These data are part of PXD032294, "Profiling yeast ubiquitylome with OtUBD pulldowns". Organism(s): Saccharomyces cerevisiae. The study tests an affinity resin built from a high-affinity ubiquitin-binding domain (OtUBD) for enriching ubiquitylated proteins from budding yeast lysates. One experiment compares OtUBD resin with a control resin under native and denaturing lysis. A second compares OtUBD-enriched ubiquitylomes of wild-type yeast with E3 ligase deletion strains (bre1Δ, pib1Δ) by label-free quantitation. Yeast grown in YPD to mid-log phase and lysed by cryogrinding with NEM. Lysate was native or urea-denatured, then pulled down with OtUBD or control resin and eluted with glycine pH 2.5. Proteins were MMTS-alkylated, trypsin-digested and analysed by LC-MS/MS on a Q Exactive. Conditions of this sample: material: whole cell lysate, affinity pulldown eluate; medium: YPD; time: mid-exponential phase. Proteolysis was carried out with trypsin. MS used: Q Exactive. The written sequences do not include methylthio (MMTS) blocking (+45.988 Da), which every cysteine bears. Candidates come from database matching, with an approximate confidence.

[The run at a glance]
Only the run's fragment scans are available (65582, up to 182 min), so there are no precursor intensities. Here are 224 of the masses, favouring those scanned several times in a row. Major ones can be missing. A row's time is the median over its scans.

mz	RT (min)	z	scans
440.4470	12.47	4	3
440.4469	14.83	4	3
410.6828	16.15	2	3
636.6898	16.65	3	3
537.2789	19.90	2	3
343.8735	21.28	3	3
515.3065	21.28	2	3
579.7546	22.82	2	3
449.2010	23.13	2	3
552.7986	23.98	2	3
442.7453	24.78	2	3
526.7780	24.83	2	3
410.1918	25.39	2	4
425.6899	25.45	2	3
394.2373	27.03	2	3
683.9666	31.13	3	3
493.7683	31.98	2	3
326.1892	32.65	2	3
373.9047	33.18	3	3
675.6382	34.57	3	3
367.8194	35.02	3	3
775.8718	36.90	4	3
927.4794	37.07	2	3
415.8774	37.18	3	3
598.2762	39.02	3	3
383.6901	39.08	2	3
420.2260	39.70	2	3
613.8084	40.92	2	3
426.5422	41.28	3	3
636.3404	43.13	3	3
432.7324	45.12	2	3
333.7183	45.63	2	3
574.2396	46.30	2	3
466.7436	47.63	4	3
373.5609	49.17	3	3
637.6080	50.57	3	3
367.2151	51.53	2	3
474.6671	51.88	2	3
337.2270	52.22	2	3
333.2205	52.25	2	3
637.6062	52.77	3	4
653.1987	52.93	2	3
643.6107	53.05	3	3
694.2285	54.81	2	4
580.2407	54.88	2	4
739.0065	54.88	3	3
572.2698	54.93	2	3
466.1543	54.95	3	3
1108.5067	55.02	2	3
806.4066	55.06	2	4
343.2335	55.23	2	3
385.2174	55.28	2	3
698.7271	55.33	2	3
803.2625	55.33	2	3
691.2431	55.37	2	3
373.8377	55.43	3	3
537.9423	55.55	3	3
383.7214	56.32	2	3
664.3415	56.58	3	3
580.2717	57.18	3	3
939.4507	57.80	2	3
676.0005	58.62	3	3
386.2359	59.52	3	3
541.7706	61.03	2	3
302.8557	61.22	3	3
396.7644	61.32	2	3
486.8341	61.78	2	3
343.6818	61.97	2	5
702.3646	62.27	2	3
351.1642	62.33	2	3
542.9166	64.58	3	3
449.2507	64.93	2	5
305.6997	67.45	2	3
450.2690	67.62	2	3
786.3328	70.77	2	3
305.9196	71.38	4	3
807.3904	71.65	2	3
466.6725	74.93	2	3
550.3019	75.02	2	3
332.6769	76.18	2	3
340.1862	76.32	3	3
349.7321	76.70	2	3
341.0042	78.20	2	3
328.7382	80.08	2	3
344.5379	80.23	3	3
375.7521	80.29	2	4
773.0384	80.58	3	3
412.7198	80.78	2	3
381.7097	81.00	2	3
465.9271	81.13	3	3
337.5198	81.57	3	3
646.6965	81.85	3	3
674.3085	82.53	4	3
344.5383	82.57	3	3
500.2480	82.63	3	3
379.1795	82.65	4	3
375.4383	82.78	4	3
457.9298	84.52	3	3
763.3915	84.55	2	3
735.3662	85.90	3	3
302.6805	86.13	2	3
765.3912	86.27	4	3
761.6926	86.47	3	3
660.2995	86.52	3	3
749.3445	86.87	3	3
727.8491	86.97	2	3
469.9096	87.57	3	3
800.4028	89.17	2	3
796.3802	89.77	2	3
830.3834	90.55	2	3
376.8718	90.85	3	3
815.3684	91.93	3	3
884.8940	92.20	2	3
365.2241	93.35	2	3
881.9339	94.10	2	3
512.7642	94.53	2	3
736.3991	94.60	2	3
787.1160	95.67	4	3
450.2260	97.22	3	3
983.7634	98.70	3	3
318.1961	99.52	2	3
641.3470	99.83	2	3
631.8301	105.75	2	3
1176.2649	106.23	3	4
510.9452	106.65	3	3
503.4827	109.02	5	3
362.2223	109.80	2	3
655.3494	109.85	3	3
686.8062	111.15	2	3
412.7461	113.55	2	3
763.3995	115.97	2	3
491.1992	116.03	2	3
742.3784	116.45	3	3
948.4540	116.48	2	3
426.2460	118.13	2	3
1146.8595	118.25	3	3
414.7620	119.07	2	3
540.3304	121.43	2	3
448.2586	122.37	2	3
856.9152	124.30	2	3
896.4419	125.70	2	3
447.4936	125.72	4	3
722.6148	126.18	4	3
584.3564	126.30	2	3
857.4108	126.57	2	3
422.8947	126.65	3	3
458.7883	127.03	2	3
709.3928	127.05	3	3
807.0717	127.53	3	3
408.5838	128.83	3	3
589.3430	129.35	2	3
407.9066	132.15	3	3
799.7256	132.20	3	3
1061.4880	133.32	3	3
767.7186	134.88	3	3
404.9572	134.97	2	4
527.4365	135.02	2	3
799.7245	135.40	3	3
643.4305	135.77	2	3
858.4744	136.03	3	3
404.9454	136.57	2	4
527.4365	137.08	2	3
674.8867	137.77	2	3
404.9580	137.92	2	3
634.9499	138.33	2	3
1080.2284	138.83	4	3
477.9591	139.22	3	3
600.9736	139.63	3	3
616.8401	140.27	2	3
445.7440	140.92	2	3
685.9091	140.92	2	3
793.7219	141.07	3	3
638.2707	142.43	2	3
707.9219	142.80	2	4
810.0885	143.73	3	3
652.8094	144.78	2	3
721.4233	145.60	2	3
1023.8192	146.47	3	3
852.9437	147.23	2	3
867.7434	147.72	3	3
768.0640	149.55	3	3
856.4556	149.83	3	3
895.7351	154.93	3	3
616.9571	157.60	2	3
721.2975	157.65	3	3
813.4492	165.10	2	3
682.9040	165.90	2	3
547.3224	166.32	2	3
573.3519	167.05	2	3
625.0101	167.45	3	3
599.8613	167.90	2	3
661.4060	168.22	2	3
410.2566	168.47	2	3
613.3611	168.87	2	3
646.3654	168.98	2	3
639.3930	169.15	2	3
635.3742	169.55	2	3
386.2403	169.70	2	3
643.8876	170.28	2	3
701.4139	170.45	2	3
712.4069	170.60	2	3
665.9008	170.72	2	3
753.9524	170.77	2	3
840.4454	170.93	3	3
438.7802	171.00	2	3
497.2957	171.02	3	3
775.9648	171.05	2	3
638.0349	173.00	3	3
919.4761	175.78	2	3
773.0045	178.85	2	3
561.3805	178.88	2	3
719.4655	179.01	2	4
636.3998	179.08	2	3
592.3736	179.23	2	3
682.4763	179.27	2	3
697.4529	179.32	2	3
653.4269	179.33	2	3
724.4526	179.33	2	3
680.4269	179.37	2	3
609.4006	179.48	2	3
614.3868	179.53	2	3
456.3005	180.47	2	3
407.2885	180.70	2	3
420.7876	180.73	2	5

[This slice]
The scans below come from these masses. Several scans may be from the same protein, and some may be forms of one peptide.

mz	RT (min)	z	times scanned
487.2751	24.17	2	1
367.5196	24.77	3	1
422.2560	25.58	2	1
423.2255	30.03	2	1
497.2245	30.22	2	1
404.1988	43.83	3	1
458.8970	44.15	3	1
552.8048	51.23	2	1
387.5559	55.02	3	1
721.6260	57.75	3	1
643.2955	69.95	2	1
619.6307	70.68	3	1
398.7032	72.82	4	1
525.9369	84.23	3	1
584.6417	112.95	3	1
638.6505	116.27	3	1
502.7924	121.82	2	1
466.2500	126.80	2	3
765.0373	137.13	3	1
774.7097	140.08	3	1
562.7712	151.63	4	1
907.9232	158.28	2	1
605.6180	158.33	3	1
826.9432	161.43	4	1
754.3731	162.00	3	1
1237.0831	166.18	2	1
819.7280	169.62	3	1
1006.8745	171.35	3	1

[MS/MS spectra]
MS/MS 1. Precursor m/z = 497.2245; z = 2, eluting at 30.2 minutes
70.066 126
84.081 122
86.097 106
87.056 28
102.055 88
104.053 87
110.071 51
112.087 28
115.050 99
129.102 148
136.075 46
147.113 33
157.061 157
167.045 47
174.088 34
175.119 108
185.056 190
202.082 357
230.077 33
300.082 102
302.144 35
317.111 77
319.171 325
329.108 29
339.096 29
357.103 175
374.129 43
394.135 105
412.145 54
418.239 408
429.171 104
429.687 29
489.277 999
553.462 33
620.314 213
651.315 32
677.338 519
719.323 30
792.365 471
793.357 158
Peptide matches:
1. SNDGMAVSGR 99%
Interpreted peaks: y5 = 489.277, y7 = 677.338, y8 = 792.365, y4 = 418.239, b2 = 202.082, y3 = 319.171, y6 = 620.314, b2-NH3 = 185.056, b4-NH3 = 357.103, y1 = 175.119, b3-NH3 = 300.082, imm. M = 104.053, b3 = 317.111, b4 = 374.129, y3-NH3 = 302.144, a2 = 174.088, internal ND = 230.077, imm. N = 87.056, imm. R-NH3 = 112.087

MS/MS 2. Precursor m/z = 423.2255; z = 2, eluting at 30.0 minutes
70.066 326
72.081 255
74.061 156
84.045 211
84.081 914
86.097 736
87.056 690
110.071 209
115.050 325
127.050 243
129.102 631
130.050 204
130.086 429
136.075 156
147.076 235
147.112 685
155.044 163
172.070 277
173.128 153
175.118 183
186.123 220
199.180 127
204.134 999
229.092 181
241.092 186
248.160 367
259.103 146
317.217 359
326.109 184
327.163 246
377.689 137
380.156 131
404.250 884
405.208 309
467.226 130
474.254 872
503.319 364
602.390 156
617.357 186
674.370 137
Peptide matches:
1. GGNNVSLGK 99%
Interpreted peaks: y2 = 204.134, imm. K-NH3 = 84.081, y4 = 404.250, imm. L/I = 86.097, a2 = 87.056, y1 = 147.112, y1-H2O = 129.102, y1-NH3 = 130.086, y5 = 503.319, y3 = 317.217, b2 = 115.050, internal GN = 172.070, imm. V = 72.081, y2-H2O = 186.123, y6 = 617.357, b4-NH3 = 326.109, b3 = 229.092

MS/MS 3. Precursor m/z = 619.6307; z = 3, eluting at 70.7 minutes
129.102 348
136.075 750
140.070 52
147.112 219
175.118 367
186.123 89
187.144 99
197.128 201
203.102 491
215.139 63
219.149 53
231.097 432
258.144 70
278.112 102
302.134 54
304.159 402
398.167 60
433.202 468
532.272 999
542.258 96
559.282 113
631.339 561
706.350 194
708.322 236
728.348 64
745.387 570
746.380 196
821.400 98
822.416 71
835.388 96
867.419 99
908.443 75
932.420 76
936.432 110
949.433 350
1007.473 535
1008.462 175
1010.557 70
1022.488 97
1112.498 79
Peptide matches:
1. KSTQNFENYNVVEER 99%
Interpreted peaks: y4 = 532.272, imm. Y = 136.075, y6 = 745.387, y5 = 631.339, y3 = 433.202, y2 = 304.159, y1 = 175.118, b8 = 949.433, b6 = 706.350, b5 = 559.282, internal NY = 278.112, y8 = 1022.488, b5-NH3 = 542.258, b7 = 835.388, b9 = 1112.498, y7 = 908.443, y6-NH3 = 728.348
Probable co-eluting peptide: TEADIDEMVSK (2+), giving y1 = 147.112, b2 = 231.097, b3 = 302.134, y6 = 708.322, y7 = 821.400, y8 = 936.432, y9 = 1007.473

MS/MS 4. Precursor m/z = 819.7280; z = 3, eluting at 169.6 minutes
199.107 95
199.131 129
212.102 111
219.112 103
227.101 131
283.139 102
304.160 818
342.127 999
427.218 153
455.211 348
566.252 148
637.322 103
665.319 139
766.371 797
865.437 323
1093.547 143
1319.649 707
Peptide matches:
1. AFMDGFNELIPEDLVTVFDER 90%
Interpreted peaks: internal PED = 342.127, y2 = 304.160, y6 = 766.371, y11 = 1319.649, internal IPED = 455.211, y7 = 865.437, y4 = 566.252, y9 = 1093.547, y5 = 665.319, internal PE = 227.101, b2 = 219.112, internal PE-CO = 199.107

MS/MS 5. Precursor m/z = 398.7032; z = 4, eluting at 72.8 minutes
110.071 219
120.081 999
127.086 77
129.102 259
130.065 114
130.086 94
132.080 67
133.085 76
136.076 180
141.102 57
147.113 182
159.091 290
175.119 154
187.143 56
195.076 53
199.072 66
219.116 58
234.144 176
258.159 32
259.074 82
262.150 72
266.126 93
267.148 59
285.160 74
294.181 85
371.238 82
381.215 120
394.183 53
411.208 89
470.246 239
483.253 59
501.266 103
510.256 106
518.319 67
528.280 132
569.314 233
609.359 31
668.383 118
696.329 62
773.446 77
Peptide matches:
1. KLDGSFEM(+15.99)VVAHSR 90%
Interpreted peaks: imm. F = 120.081, y4 = 470.246, y5 = 569.314, imm. H = 110.071, y1 = 175.119, y6 = 668.383, b5 = 501.266, y5^2 = 285.160, y2 = 262.150, b5-H2O = 483.253

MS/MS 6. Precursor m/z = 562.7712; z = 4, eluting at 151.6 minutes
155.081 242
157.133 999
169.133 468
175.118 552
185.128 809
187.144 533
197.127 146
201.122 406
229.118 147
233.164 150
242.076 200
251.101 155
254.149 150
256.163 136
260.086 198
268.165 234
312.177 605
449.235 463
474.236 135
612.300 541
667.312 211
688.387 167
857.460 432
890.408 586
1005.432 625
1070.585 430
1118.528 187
Peptide matches:
1. GSDIFPGLGAGSALDFMYHHR 90%
Interpreted peaks: internal AL-CO = 157.133, internal AL = 185.128, y7 = 1005.432, y2 = 312.177, y6 = 890.408, y1 = 175.118, y4 = 612.300, y3 = 449.235, internal DI-CO = 201.122, internal PG = 155.081, internal PGL = 268.165, y11^2 = 667.312, b3-H2O = 242.076, b3 = 260.086, y8 = 1118.528, internal DI = 229.118

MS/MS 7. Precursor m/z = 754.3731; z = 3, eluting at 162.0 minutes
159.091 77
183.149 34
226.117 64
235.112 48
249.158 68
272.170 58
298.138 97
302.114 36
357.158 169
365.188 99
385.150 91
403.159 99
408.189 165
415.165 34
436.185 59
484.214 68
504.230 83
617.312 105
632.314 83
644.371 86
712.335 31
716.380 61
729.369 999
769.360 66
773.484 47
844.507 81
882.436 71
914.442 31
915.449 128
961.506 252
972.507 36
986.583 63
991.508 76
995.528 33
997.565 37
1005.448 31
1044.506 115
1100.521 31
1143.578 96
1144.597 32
Peptide matches:
1. WDTVPMQFLVESVPQMTPR 90%
Interpreted peaks: y6 = 729.369, internal PMQ = 357.158, y9 = 1044.506, internal PMQFL = 617.312, b3 = 403.159, y6^2 = 365.188, y10 = 1143.578, b3-H2O = 385.150, y5 = 632.314, imm. W = 159.091, b4-H2O = 484.214, internal PQ = 226.117, internal PMQFLV = 716.380, y2 = 272.170, b2 = 302.114, b8 = 1005.448, b9-H2O = 1100.521, y6-NH3 = 712.335

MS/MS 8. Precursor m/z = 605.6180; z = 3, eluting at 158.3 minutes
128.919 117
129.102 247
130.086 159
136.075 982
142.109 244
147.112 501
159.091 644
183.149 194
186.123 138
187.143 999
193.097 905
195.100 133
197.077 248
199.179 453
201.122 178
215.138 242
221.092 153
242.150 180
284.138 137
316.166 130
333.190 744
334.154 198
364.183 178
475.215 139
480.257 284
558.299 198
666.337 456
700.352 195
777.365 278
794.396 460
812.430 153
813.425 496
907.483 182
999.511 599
Peptide matches:
1. GYQESDEVIQWFWK 99%
Interpreted peaks: imm. Y = 136.075, a2 = 193.097, y2 = 333.190, imm. W = 159.091, y1 = 147.112, y5 = 794.396, y4 = 666.337, y3 = 480.257, y5-NH3 = 777.365, y1-H2O = 129.102, internal WF = 334.154, y6 = 907.483, internal IQ = 242.150, y1-NH3 = 130.086, b2 = 221.092, y2-NH3 = 316.166

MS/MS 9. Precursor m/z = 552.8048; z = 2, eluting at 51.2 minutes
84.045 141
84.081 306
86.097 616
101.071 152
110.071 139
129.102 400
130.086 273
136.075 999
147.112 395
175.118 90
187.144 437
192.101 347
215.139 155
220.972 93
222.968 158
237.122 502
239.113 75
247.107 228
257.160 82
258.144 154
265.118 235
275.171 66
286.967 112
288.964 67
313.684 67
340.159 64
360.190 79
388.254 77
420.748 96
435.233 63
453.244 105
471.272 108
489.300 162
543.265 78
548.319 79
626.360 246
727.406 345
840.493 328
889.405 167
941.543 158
Peptide matches:
1. YTLTHTLQK 99%
Interpreted peaks: imm. Y = 136.075, imm. L/I = 86.097, a2 = 237.122, internal TL-CO = 187.144, y1-H2O = 129.102, y1 = 147.112, y6 = 727.406, y7 = 840.493, imm. K-NH3 = 84.081, y1-NH3 = 130.086, y5 = 626.360, b2 = 265.118, b2-H2O = 247.107, y4 = 489.300, y8 = 941.543, internal TL = 215.139, y2-NH3 = 258.144, imm. Q = 101.071, imm. Q-NH3 = 84.045, imm. H = 110.071, y8^2 = 471.272, internal TLTH = 453.244, y7^2 = 420.748, y2-H2O = 257.160, b3-H2O = 360.190, y3 = 388.254, internal TH = 239.113, y5^2 = 313.684, y2 = 275.171, internal THT = 340.159

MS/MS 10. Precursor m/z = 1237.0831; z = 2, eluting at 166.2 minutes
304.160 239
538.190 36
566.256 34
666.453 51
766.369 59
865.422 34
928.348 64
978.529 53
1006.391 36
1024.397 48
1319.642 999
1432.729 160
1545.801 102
Relative to scan 4, the neutral mass is about 15.99 Da heavier. Shared peaks include that scan's y2, y4, y6 and y11.
Peptide matches:
1. AFM(+15.99)DGFNELIPEDLVTVFDER 90%
Interpreted peaks: y11 = 1319.642, y2 = 304.160, y12 = 1432.729, y13 = 1545.801, b8 = 928.348, y6 = 766.369, y8 = 978.529, b9-NH3 = 1024.397, b5 = 538.190, y4 = 566.256

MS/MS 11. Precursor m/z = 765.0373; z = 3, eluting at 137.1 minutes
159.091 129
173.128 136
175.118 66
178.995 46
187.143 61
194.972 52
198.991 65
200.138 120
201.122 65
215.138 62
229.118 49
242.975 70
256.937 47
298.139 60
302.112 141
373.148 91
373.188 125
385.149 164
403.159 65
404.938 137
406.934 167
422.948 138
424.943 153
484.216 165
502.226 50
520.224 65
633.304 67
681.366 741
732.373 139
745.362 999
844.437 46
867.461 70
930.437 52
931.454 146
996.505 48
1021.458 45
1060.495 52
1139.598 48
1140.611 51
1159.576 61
Peptide matches:
1. WDTVPM(+15.99)QFLVESVPQM(+15.99)TPR 99%
Interpreted peaks: y6 = 745.362, y6-CH4SO = 681.366, b4-H2O = 484.216, b3-H2O = 385.149, y8 = 931.454, b2 = 302.112, internal PM(+15.99)QFLV = 732.373, internal TV-CO = 173.128, imm. W = 159.091, y6^2 = 373.188, y8-CH4SO = 867.461, internal PM(+15.99)QFL = 633.304, y1 = 175.118, internal PM(+15.99)QF = 520.224, internal TV = 201.122, b3 = 403.159, y10 = 1159.576, y9 = 1060.495, b4 = 502.226, internal VE = 229.118, y17^2 = 996.505, y7 = 844.437, b8 = 1021.458

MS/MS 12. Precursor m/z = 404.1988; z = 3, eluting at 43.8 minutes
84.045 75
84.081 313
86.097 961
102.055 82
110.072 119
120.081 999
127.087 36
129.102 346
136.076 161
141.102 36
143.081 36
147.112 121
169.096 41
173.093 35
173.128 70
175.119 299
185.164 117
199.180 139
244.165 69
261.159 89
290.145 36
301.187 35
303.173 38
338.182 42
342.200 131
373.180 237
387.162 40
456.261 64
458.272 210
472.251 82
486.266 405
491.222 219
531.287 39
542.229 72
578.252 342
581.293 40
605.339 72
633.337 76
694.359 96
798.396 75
Peptide matches:
1. SRELFSSNDR 99%
Interpreted peaks: imm. F = 120.081, imm. L/I = 86.097, b4 = 486.266, y5 = 578.252, y1 = 175.119, b3 = 373.180, y4 = 491.222, a4 = 458.272, internal LF = 261.159, imm. E = 102.055, b5 = 633.337, imm. E-H2O = 84.045, a5 = 605.339, y3-NH3 = 387.162, y2 = 290.145

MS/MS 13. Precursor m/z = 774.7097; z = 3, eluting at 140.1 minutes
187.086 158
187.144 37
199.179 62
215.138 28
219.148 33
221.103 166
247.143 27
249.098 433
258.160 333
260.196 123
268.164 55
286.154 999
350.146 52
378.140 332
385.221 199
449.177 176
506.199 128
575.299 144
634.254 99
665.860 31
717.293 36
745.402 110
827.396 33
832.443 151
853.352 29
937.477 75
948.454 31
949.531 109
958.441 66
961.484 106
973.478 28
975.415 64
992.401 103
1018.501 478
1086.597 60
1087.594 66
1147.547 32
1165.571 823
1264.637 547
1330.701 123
Peptide matches:
1. (-17.03)-QHEAGQTEQPFHFDSLNLLK 99%
Interpreted peaks: b2 = 249.098, b3 = 378.140, b4 = 449.177, a2 = 221.103, b5 = 506.199, y2 = 260.196, y11 = 1330.701, y8 = 949.531, b9 = 992.401, b6 = 634.254, y16^2 = 937.477, y9 M+1 = 1087.594, b17^2 = 975.415, y9 = 1086.597, a3 = 350.146, y3^2 = 187.144, b7-H2O = 717.293, y11^2 = 665.860, b15-NH3^2 = 853.352

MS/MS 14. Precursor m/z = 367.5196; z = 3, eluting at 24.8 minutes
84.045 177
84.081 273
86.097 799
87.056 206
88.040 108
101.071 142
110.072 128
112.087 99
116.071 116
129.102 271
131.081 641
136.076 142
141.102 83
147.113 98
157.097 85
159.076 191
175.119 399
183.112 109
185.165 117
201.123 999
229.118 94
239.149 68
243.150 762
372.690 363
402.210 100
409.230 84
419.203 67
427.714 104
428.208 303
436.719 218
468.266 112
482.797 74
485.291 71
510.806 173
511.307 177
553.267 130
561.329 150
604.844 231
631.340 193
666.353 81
Peptide matches:
1. DLQGSDGPRR 90%
Interpreted peaks: a2 = 201.123, imm. L/I = 86.097, y4^2 = 243.150, y1 = 175.119, y7^2 = 372.690, y8-NH3^2 = 428.208, y8^2 = 436.719, imm. Q-NH3 = 84.045, imm. Q = 101.071, y4-NH3 = 468.266, a1 = 88.040, y8-H2O^2 = 427.714, imm. R-NH3 = 112.087, b2 = 229.118, y4 = 485.291

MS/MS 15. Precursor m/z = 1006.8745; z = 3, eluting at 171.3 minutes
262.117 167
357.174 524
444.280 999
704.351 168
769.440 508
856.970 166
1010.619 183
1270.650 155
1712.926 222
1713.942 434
Peptide matches:
1. VEQFLSIFNLDPETIFDLKPLDPTVK 60%
Interpreted peaks: y4 = 444.280, b3 = 357.174, y7 = 769.440, y15 M+1 = 1713.942, y15 = 1712.926, y9 = 1010.619, b6 = 704.351, internal FN = 262.117, y15^2 = 856.970

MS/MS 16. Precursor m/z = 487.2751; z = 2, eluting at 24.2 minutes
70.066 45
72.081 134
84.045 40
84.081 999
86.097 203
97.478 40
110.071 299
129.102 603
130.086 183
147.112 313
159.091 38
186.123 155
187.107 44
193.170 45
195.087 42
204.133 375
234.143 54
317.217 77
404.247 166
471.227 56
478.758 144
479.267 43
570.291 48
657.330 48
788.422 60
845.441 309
Against scan 2, the neutral mass is about 128.10 Da heavier. The peaks in common include scan 2's y1, y2, y3 and y4.
Peptide matches:
1. KGGNNVSLGK 99%
Interpreted peaks: imm. K-NH3 = 84.081, y1-H2O = 129.102, y2 = 204.133, y1 = 147.112, y9 = 845.441, imm. L/I = 86.097, y1-NH3 = 130.086, y4 = 404.247, b2 = 186.123, precursor-NH3^2 = 478.758, imm. V = 72.081, y3 = 317.217, y8 = 788.422, b5 = 471.227, b6 = 570.291, b7 = 657.330, y2-NH3 = 187.107

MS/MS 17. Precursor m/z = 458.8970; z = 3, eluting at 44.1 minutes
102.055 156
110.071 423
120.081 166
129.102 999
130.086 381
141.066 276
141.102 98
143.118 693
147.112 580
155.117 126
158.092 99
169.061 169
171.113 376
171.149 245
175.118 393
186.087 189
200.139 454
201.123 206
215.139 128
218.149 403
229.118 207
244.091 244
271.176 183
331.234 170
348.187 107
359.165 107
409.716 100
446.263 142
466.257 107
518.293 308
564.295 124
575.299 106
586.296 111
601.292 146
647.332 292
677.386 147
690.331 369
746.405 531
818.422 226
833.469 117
Peptide matches:
1. ANEELKDEDIAK 99%
Interpreted peaks: y1-H2O = 129.102, y1 = 147.112, y2-H2O = 200.139, y2 = 218.149, y1-NH3 = 130.086, y6 = 690.331, y7 = 818.422, y2-NH3 = 201.123, b2 = 186.087, y3 = 331.234, b2-NH3 = 169.061, imm. E = 102.055, y4 = 446.263, y10-H2O^2 = 586.296, y8^2 = 466.257, y5 = 575.299, y7^2 = 409.716, a2 = 158.092

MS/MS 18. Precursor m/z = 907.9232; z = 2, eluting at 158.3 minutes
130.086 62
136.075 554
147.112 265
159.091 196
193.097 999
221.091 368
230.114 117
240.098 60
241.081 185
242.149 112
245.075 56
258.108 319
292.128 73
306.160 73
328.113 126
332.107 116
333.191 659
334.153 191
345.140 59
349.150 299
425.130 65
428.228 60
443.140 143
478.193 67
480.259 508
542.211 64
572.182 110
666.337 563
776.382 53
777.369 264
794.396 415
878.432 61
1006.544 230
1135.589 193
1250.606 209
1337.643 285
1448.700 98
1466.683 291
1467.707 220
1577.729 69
The same neutral mass as scan 8, in a different charge state and at about the same time. The peaks in common include that scan's b2, y1, y2, y3, y4 and y5.
Peptide matches:
1. GYQESDEVIQWFWK 99%
Interpreted peaks: a2 = 193.097, y2 = 333.191, y4 = 666.337, imm. Y = 136.075, y3 = 480.259, y5 = 794.396, b2 = 221.091, internal QE = 258.108, b3 = 349.150, y11 = 1466.683, y10 = 1337.643, y1 = 147.112, y5-NH3 = 777.369, y7 = 1006.544, y9 = 1250.606, imm. W = 159.091, y8 = 1135.589, internal WF = 334.153, internal QE-CO = 230.114, internal ESD = 332.107, internal IQ = 242.149, internal WF-CO = 306.160, internal YQ = 292.128, y12-NH3 = 1577.729, b4 = 478.193, y1-NH3 = 130.086, internal IQW = 428.228, internal QE-H2O = 240.098, internal QES = 345.140, internal DE = 245.075

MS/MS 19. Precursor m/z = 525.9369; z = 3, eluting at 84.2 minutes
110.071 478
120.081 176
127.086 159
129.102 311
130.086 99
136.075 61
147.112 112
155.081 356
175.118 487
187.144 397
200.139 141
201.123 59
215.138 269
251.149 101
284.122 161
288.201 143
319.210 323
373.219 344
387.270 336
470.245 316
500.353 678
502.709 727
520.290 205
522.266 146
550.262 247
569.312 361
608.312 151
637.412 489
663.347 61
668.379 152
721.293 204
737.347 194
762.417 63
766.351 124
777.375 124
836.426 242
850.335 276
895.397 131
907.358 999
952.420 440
Relative to scan 5, this peptide measures about 15.99 Da lighter. Shared peaks include that scan's y1, y4, y5 and y6.
Peptide matches:
1. KLDGSFEMVVAHSR 90%
Interpreted peaks: y1 = 175.118, imm. H = 110.071, y5 = 569.312, y4 = 470.245, imm. F = 120.081, y6 = 668.379, b7 = 777.375

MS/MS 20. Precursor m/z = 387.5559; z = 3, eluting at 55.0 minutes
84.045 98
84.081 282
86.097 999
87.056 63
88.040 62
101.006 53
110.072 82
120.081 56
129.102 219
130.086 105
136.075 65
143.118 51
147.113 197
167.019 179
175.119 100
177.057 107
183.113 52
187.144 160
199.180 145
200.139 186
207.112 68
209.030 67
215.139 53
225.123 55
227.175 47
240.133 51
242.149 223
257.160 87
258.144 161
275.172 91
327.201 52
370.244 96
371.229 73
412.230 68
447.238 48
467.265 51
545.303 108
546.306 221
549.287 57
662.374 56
Peptide matches:
1. NISALLHHQK 99%
Interpreted peaks: imm. L/I = 86.097, imm. K-NH3 = 84.081, y1-H2O = 129.102, y1 = 147.113, a2 = 200.139, y2-NH3 = 258.144, internal LL-CO = 199.180, y1-NH3 = 130.086, imm. Q-NH3 = 84.045, y2 = 275.172, y2-H2O = 257.160, imm. H = 110.072, y3 = 412.230, a1 = 87.056, y4 = 549.287, y5 = 662.374, y8^2 = 467.265, internal LL = 227.175

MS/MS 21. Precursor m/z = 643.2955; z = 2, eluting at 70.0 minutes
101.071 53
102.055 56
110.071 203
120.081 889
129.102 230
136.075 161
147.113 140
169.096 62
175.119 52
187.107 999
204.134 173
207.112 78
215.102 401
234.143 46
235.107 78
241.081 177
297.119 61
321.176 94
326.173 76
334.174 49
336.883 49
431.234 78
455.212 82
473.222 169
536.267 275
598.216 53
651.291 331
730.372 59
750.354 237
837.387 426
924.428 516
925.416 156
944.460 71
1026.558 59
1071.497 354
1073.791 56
Peptide matches:
1. DVFSSVDSQSSK 90%
Interpreted peaks: a2 = 187.107, imm. F = 120.081, y9 = 924.428, y8 = 837.387, b2 = 215.102, y10 = 1071.497, y6 = 651.291, y5 = 536.267, y7 = 750.354, y1-H2O = 129.102, y1 = 147.113, y3 = 321.176, internal FS-CO = 207.112, internal FS = 235.107, imm. Q = 101.071, a3 = 334.174, y2 = 234.143

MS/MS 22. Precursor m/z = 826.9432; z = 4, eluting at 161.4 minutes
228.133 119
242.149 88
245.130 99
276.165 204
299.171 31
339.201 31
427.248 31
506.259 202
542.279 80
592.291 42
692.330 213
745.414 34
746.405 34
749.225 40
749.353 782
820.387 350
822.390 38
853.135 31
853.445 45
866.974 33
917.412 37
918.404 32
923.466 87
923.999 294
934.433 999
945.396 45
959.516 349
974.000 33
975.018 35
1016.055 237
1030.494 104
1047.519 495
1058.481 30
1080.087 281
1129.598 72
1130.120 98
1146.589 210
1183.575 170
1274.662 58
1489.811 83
Peptide matches:
1. LVVDDKPLREPLNLEDALQVINAGWTETR 99%
Interpreted peaks: y8 = 934.433, y6 = 749.353, y9 = 1047.519, y7 = 820.387, b17^2 = 959.516, b16^2 = 923.999, b19^2 = 1080.087, b18^2 = 1016.055, y5 = 692.330, y10 = 1146.589, y2 = 276.165, y4 = 506.259, internal LN = 228.133, y9-NH3 = 1030.494, internal LQ = 242.149, b13 = 1489.811, b5 = 542.279, y11 = 1274.662, y8-NH3 = 917.412, b13^2 = 745.414, internal INA = 299.171, b4 = 427.248

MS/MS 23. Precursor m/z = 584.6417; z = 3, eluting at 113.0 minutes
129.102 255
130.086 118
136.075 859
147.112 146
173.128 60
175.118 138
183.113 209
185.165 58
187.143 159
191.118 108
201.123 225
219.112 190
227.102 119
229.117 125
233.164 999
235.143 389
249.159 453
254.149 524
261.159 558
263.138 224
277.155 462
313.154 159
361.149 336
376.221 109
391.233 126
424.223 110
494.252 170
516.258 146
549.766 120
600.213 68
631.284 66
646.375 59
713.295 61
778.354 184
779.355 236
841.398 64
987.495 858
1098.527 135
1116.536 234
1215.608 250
Peptide matches:
1. LFLYVEPEDEELKK 90%
Interpreted peaks: a2 = 233.164, imm. Y = 136.075, y8 = 987.495, b2 = 261.159, internal LY = 277.155, internal LY-CO = 249.159, internal YV-CO = 235.143, y1-H2O = 129.102, y10 = 1215.608, y9 = 1116.536, internal VE-CO = 201.123, internal YV = 263.138, y8^2 = 494.252, y1 = 147.112, y9-H2O = 1098.527, internal VE = 229.117, y9-H2O^2 = 549.766, internal EP = 227.102, y1-NH3 = 130.086, internal FLY = 424.223, internal LYV = 376.221, internal PEDEE = 600.213, internal PEDEEL = 713.295, y5 = 646.375

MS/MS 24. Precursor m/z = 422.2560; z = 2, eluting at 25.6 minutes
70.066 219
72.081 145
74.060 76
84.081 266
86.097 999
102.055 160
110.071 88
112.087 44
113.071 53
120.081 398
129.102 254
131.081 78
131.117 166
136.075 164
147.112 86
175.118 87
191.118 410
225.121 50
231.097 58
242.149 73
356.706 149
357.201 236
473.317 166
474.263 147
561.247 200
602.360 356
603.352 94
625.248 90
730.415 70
Peptide matches:
1. LQEGIRK 80%
Interpreted peaks: imm. L/I = 86.097, y5 = 602.360, imm. K-NH3 = 84.081, y1-H2O = 129.102, y6-NH3^2 = 357.201, y4 = 473.317, imm. E = 102.055, y6-H2O^2 = 356.706, y1 = 147.112, b2 = 242.149, y6 = 730.415, b2-NH3 = 225.121, imm. R-NH3 = 112.087

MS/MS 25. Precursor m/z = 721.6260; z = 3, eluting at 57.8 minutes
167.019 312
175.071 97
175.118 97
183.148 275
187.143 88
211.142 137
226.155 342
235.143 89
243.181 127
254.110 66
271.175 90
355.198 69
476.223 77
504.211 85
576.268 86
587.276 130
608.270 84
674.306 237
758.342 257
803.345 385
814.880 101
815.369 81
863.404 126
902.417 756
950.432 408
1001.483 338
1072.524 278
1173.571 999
Peptide matches: no peptide assigned

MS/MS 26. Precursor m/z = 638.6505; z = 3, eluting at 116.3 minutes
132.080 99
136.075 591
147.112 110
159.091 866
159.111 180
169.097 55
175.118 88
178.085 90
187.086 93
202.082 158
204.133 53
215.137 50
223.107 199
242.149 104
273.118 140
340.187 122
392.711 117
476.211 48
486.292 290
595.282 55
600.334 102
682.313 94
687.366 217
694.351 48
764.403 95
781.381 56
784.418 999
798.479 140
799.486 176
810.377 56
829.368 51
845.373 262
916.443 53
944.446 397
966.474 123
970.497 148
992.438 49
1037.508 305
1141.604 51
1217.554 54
Peptide matches:
1. YSTGDHLAVWPSNPLEK 90%
Interpreted peaks: y7 = 784.418, imm. W = 159.091, imm. Y = 136.075, b9 = 944.446, y4 = 486.292, b8 = 845.373, y6 = 687.366, a2 = 223.107, internal SN = 202.082, y8 = 970.497, internal PLE = 340.187, y7^2 = 392.711, y1 = 147.112, y5 = 600.334

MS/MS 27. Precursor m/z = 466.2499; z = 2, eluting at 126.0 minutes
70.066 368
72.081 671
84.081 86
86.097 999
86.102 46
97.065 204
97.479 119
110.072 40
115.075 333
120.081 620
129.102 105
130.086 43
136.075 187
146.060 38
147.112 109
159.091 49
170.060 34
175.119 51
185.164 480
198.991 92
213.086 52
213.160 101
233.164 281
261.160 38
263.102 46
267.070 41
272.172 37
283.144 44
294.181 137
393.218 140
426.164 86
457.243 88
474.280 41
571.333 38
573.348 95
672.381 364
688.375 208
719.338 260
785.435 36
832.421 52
Peptide matches:
1. VLFDYFK 99%
Interpreted peaks: imm. L/I = 86.097, imm. V = 72.081, imm. F = 120.081, a2 = 185.164, internal LF-CO = 233.164, y5 = 719.338, imm. Y = 136.075, y2 = 294.181, y1 = 147.112, y1-H2O = 129.102, b2 = 213.160, y3 = 457.243, imm. K-NH3 = 84.081, internal FDY = 426.164, y6 = 832.421, internal FD = 263.102, y1-NH3 = 130.086, internal LF = 261.160

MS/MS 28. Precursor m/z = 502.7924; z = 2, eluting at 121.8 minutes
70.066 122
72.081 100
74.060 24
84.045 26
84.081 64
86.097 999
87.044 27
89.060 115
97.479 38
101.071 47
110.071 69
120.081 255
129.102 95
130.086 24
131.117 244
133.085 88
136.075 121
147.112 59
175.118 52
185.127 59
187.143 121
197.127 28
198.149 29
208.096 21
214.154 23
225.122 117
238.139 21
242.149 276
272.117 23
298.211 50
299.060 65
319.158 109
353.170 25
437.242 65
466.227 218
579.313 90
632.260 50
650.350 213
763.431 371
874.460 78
Peptide matches:
1. LQIALFGDK 99%
Interpreted peaks: imm. L/I = 86.097, y7 = 763.431, b2 = 242.149, imm. F = 120.081, y4 = 466.227, y6 = 650.350, b2-NH3 = 225.122, y3 = 319.158, y1-H2O = 129.102, y5 = 579.313, y8-NH3 = 874.460, y8-H2O^2 = 437.242, imm. K-NH3 = 84.081, y1 = 147.112, internal IA = 185.127, internal IAL = 298.211, imm. Q = 101.071, imm. Q-NH3 = 84.045, y1-NH3 = 130.086, a2 = 214.154

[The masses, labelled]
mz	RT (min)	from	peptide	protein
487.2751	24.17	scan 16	KGGNNVSLGK	NCP1
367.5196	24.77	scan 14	DLQGSDGPRR	RSP5
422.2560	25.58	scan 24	LQEGIRK (uncertain)	FMP27, if the peptide is right
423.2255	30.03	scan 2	GGNNVSLGK	NCP1
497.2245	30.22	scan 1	SNDGMAVSGR	RSP5
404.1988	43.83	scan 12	SRELFSSNDR	NCP1
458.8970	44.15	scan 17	ANEELKDEDIAK	FMP27
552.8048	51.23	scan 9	YTLTHTLQK	YLR407W
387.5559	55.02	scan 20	NISALLHHQK	FMP27
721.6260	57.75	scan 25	no label	-
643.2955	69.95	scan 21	DVFSSVDSQSSK	FMP27
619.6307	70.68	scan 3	KSTQNFENYNVVEER	YLR407W
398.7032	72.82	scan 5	KLDGSFEM(+15.99)VVAHSR	NCP1
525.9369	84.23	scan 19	KLDGSFEMVVAHSR	NCP1
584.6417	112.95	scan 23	LFLYVEPEDEELKK	FMP27
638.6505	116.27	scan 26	YSTGDHLAVWPSNPLEK	NCP1
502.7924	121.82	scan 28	LQIALFGDK	FMP27
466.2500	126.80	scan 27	VLFDYFK	FMP27
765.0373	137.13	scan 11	WDTVPM(+15.99)QFLVESVPQM(+15.99)TPR	NCP1
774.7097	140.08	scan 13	(-17.03)-QHEAGQTEQPFHFDSLNLLK	FMP27
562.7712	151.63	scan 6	GSDIFPGLGAGSALDFMYHHR	ECM14
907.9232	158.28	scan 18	GYQESDEVIQWFWK	RSP5
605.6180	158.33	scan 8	GYQESDEVIQWFWK	RSP5
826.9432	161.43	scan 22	LVVDDKPLREPLNLEDALQVINAGWTETR	YLR407W
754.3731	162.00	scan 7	WDTVPMQFLVESVPQMTPR	NCP1
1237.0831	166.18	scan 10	AFM(+15.99)DGFNELIPEDLVTVFDER	RSP5
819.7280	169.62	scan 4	AFMDGFNELIPEDLVTVFDER	RSP5
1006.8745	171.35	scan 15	VEQFLSIFNLDPETIFDLKPLDPTVK (uncertain)	NCP1, if the peptide is right

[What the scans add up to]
- Scans 1, 4, 8, 10, 14 and 18: 4 peptides of E3 ubiquitin-protein ligase RSP5 (RSP5, P39940). These scans cover residues 121-130, 662-682, 707-720 and 750-759 of its 809 residues.
- Scans 2, 5, 7, 11, 12, 16, 19 and 26: 6 peptides of NADPH--cytochrome P450 reductase (NCP1, P16603). These scans cover residues 276-285, 301-317, 421-439, 564-573 and 598-611 of its 691 residues. Scan 15 may belong here too.
- Scans 3, 9 and 22: 3 peptides of Uncharacterized protein YLR407W (YLR407W, Q06070). These scans cover residues 15-23, 115-129 and 190-218 of its 228 residues.
- Scans 13, 17, 20, 21, 23, 27 and 28: 7 peptides of Protein FMP27, mitochondrial (FMP27, Q06179). These scans cover residues 244-255, 456-462, 677-688, 705-713, 1932-1951, 2188-2197 and 2242-2255 of its 2628 residues. Scan 24 may belong here too.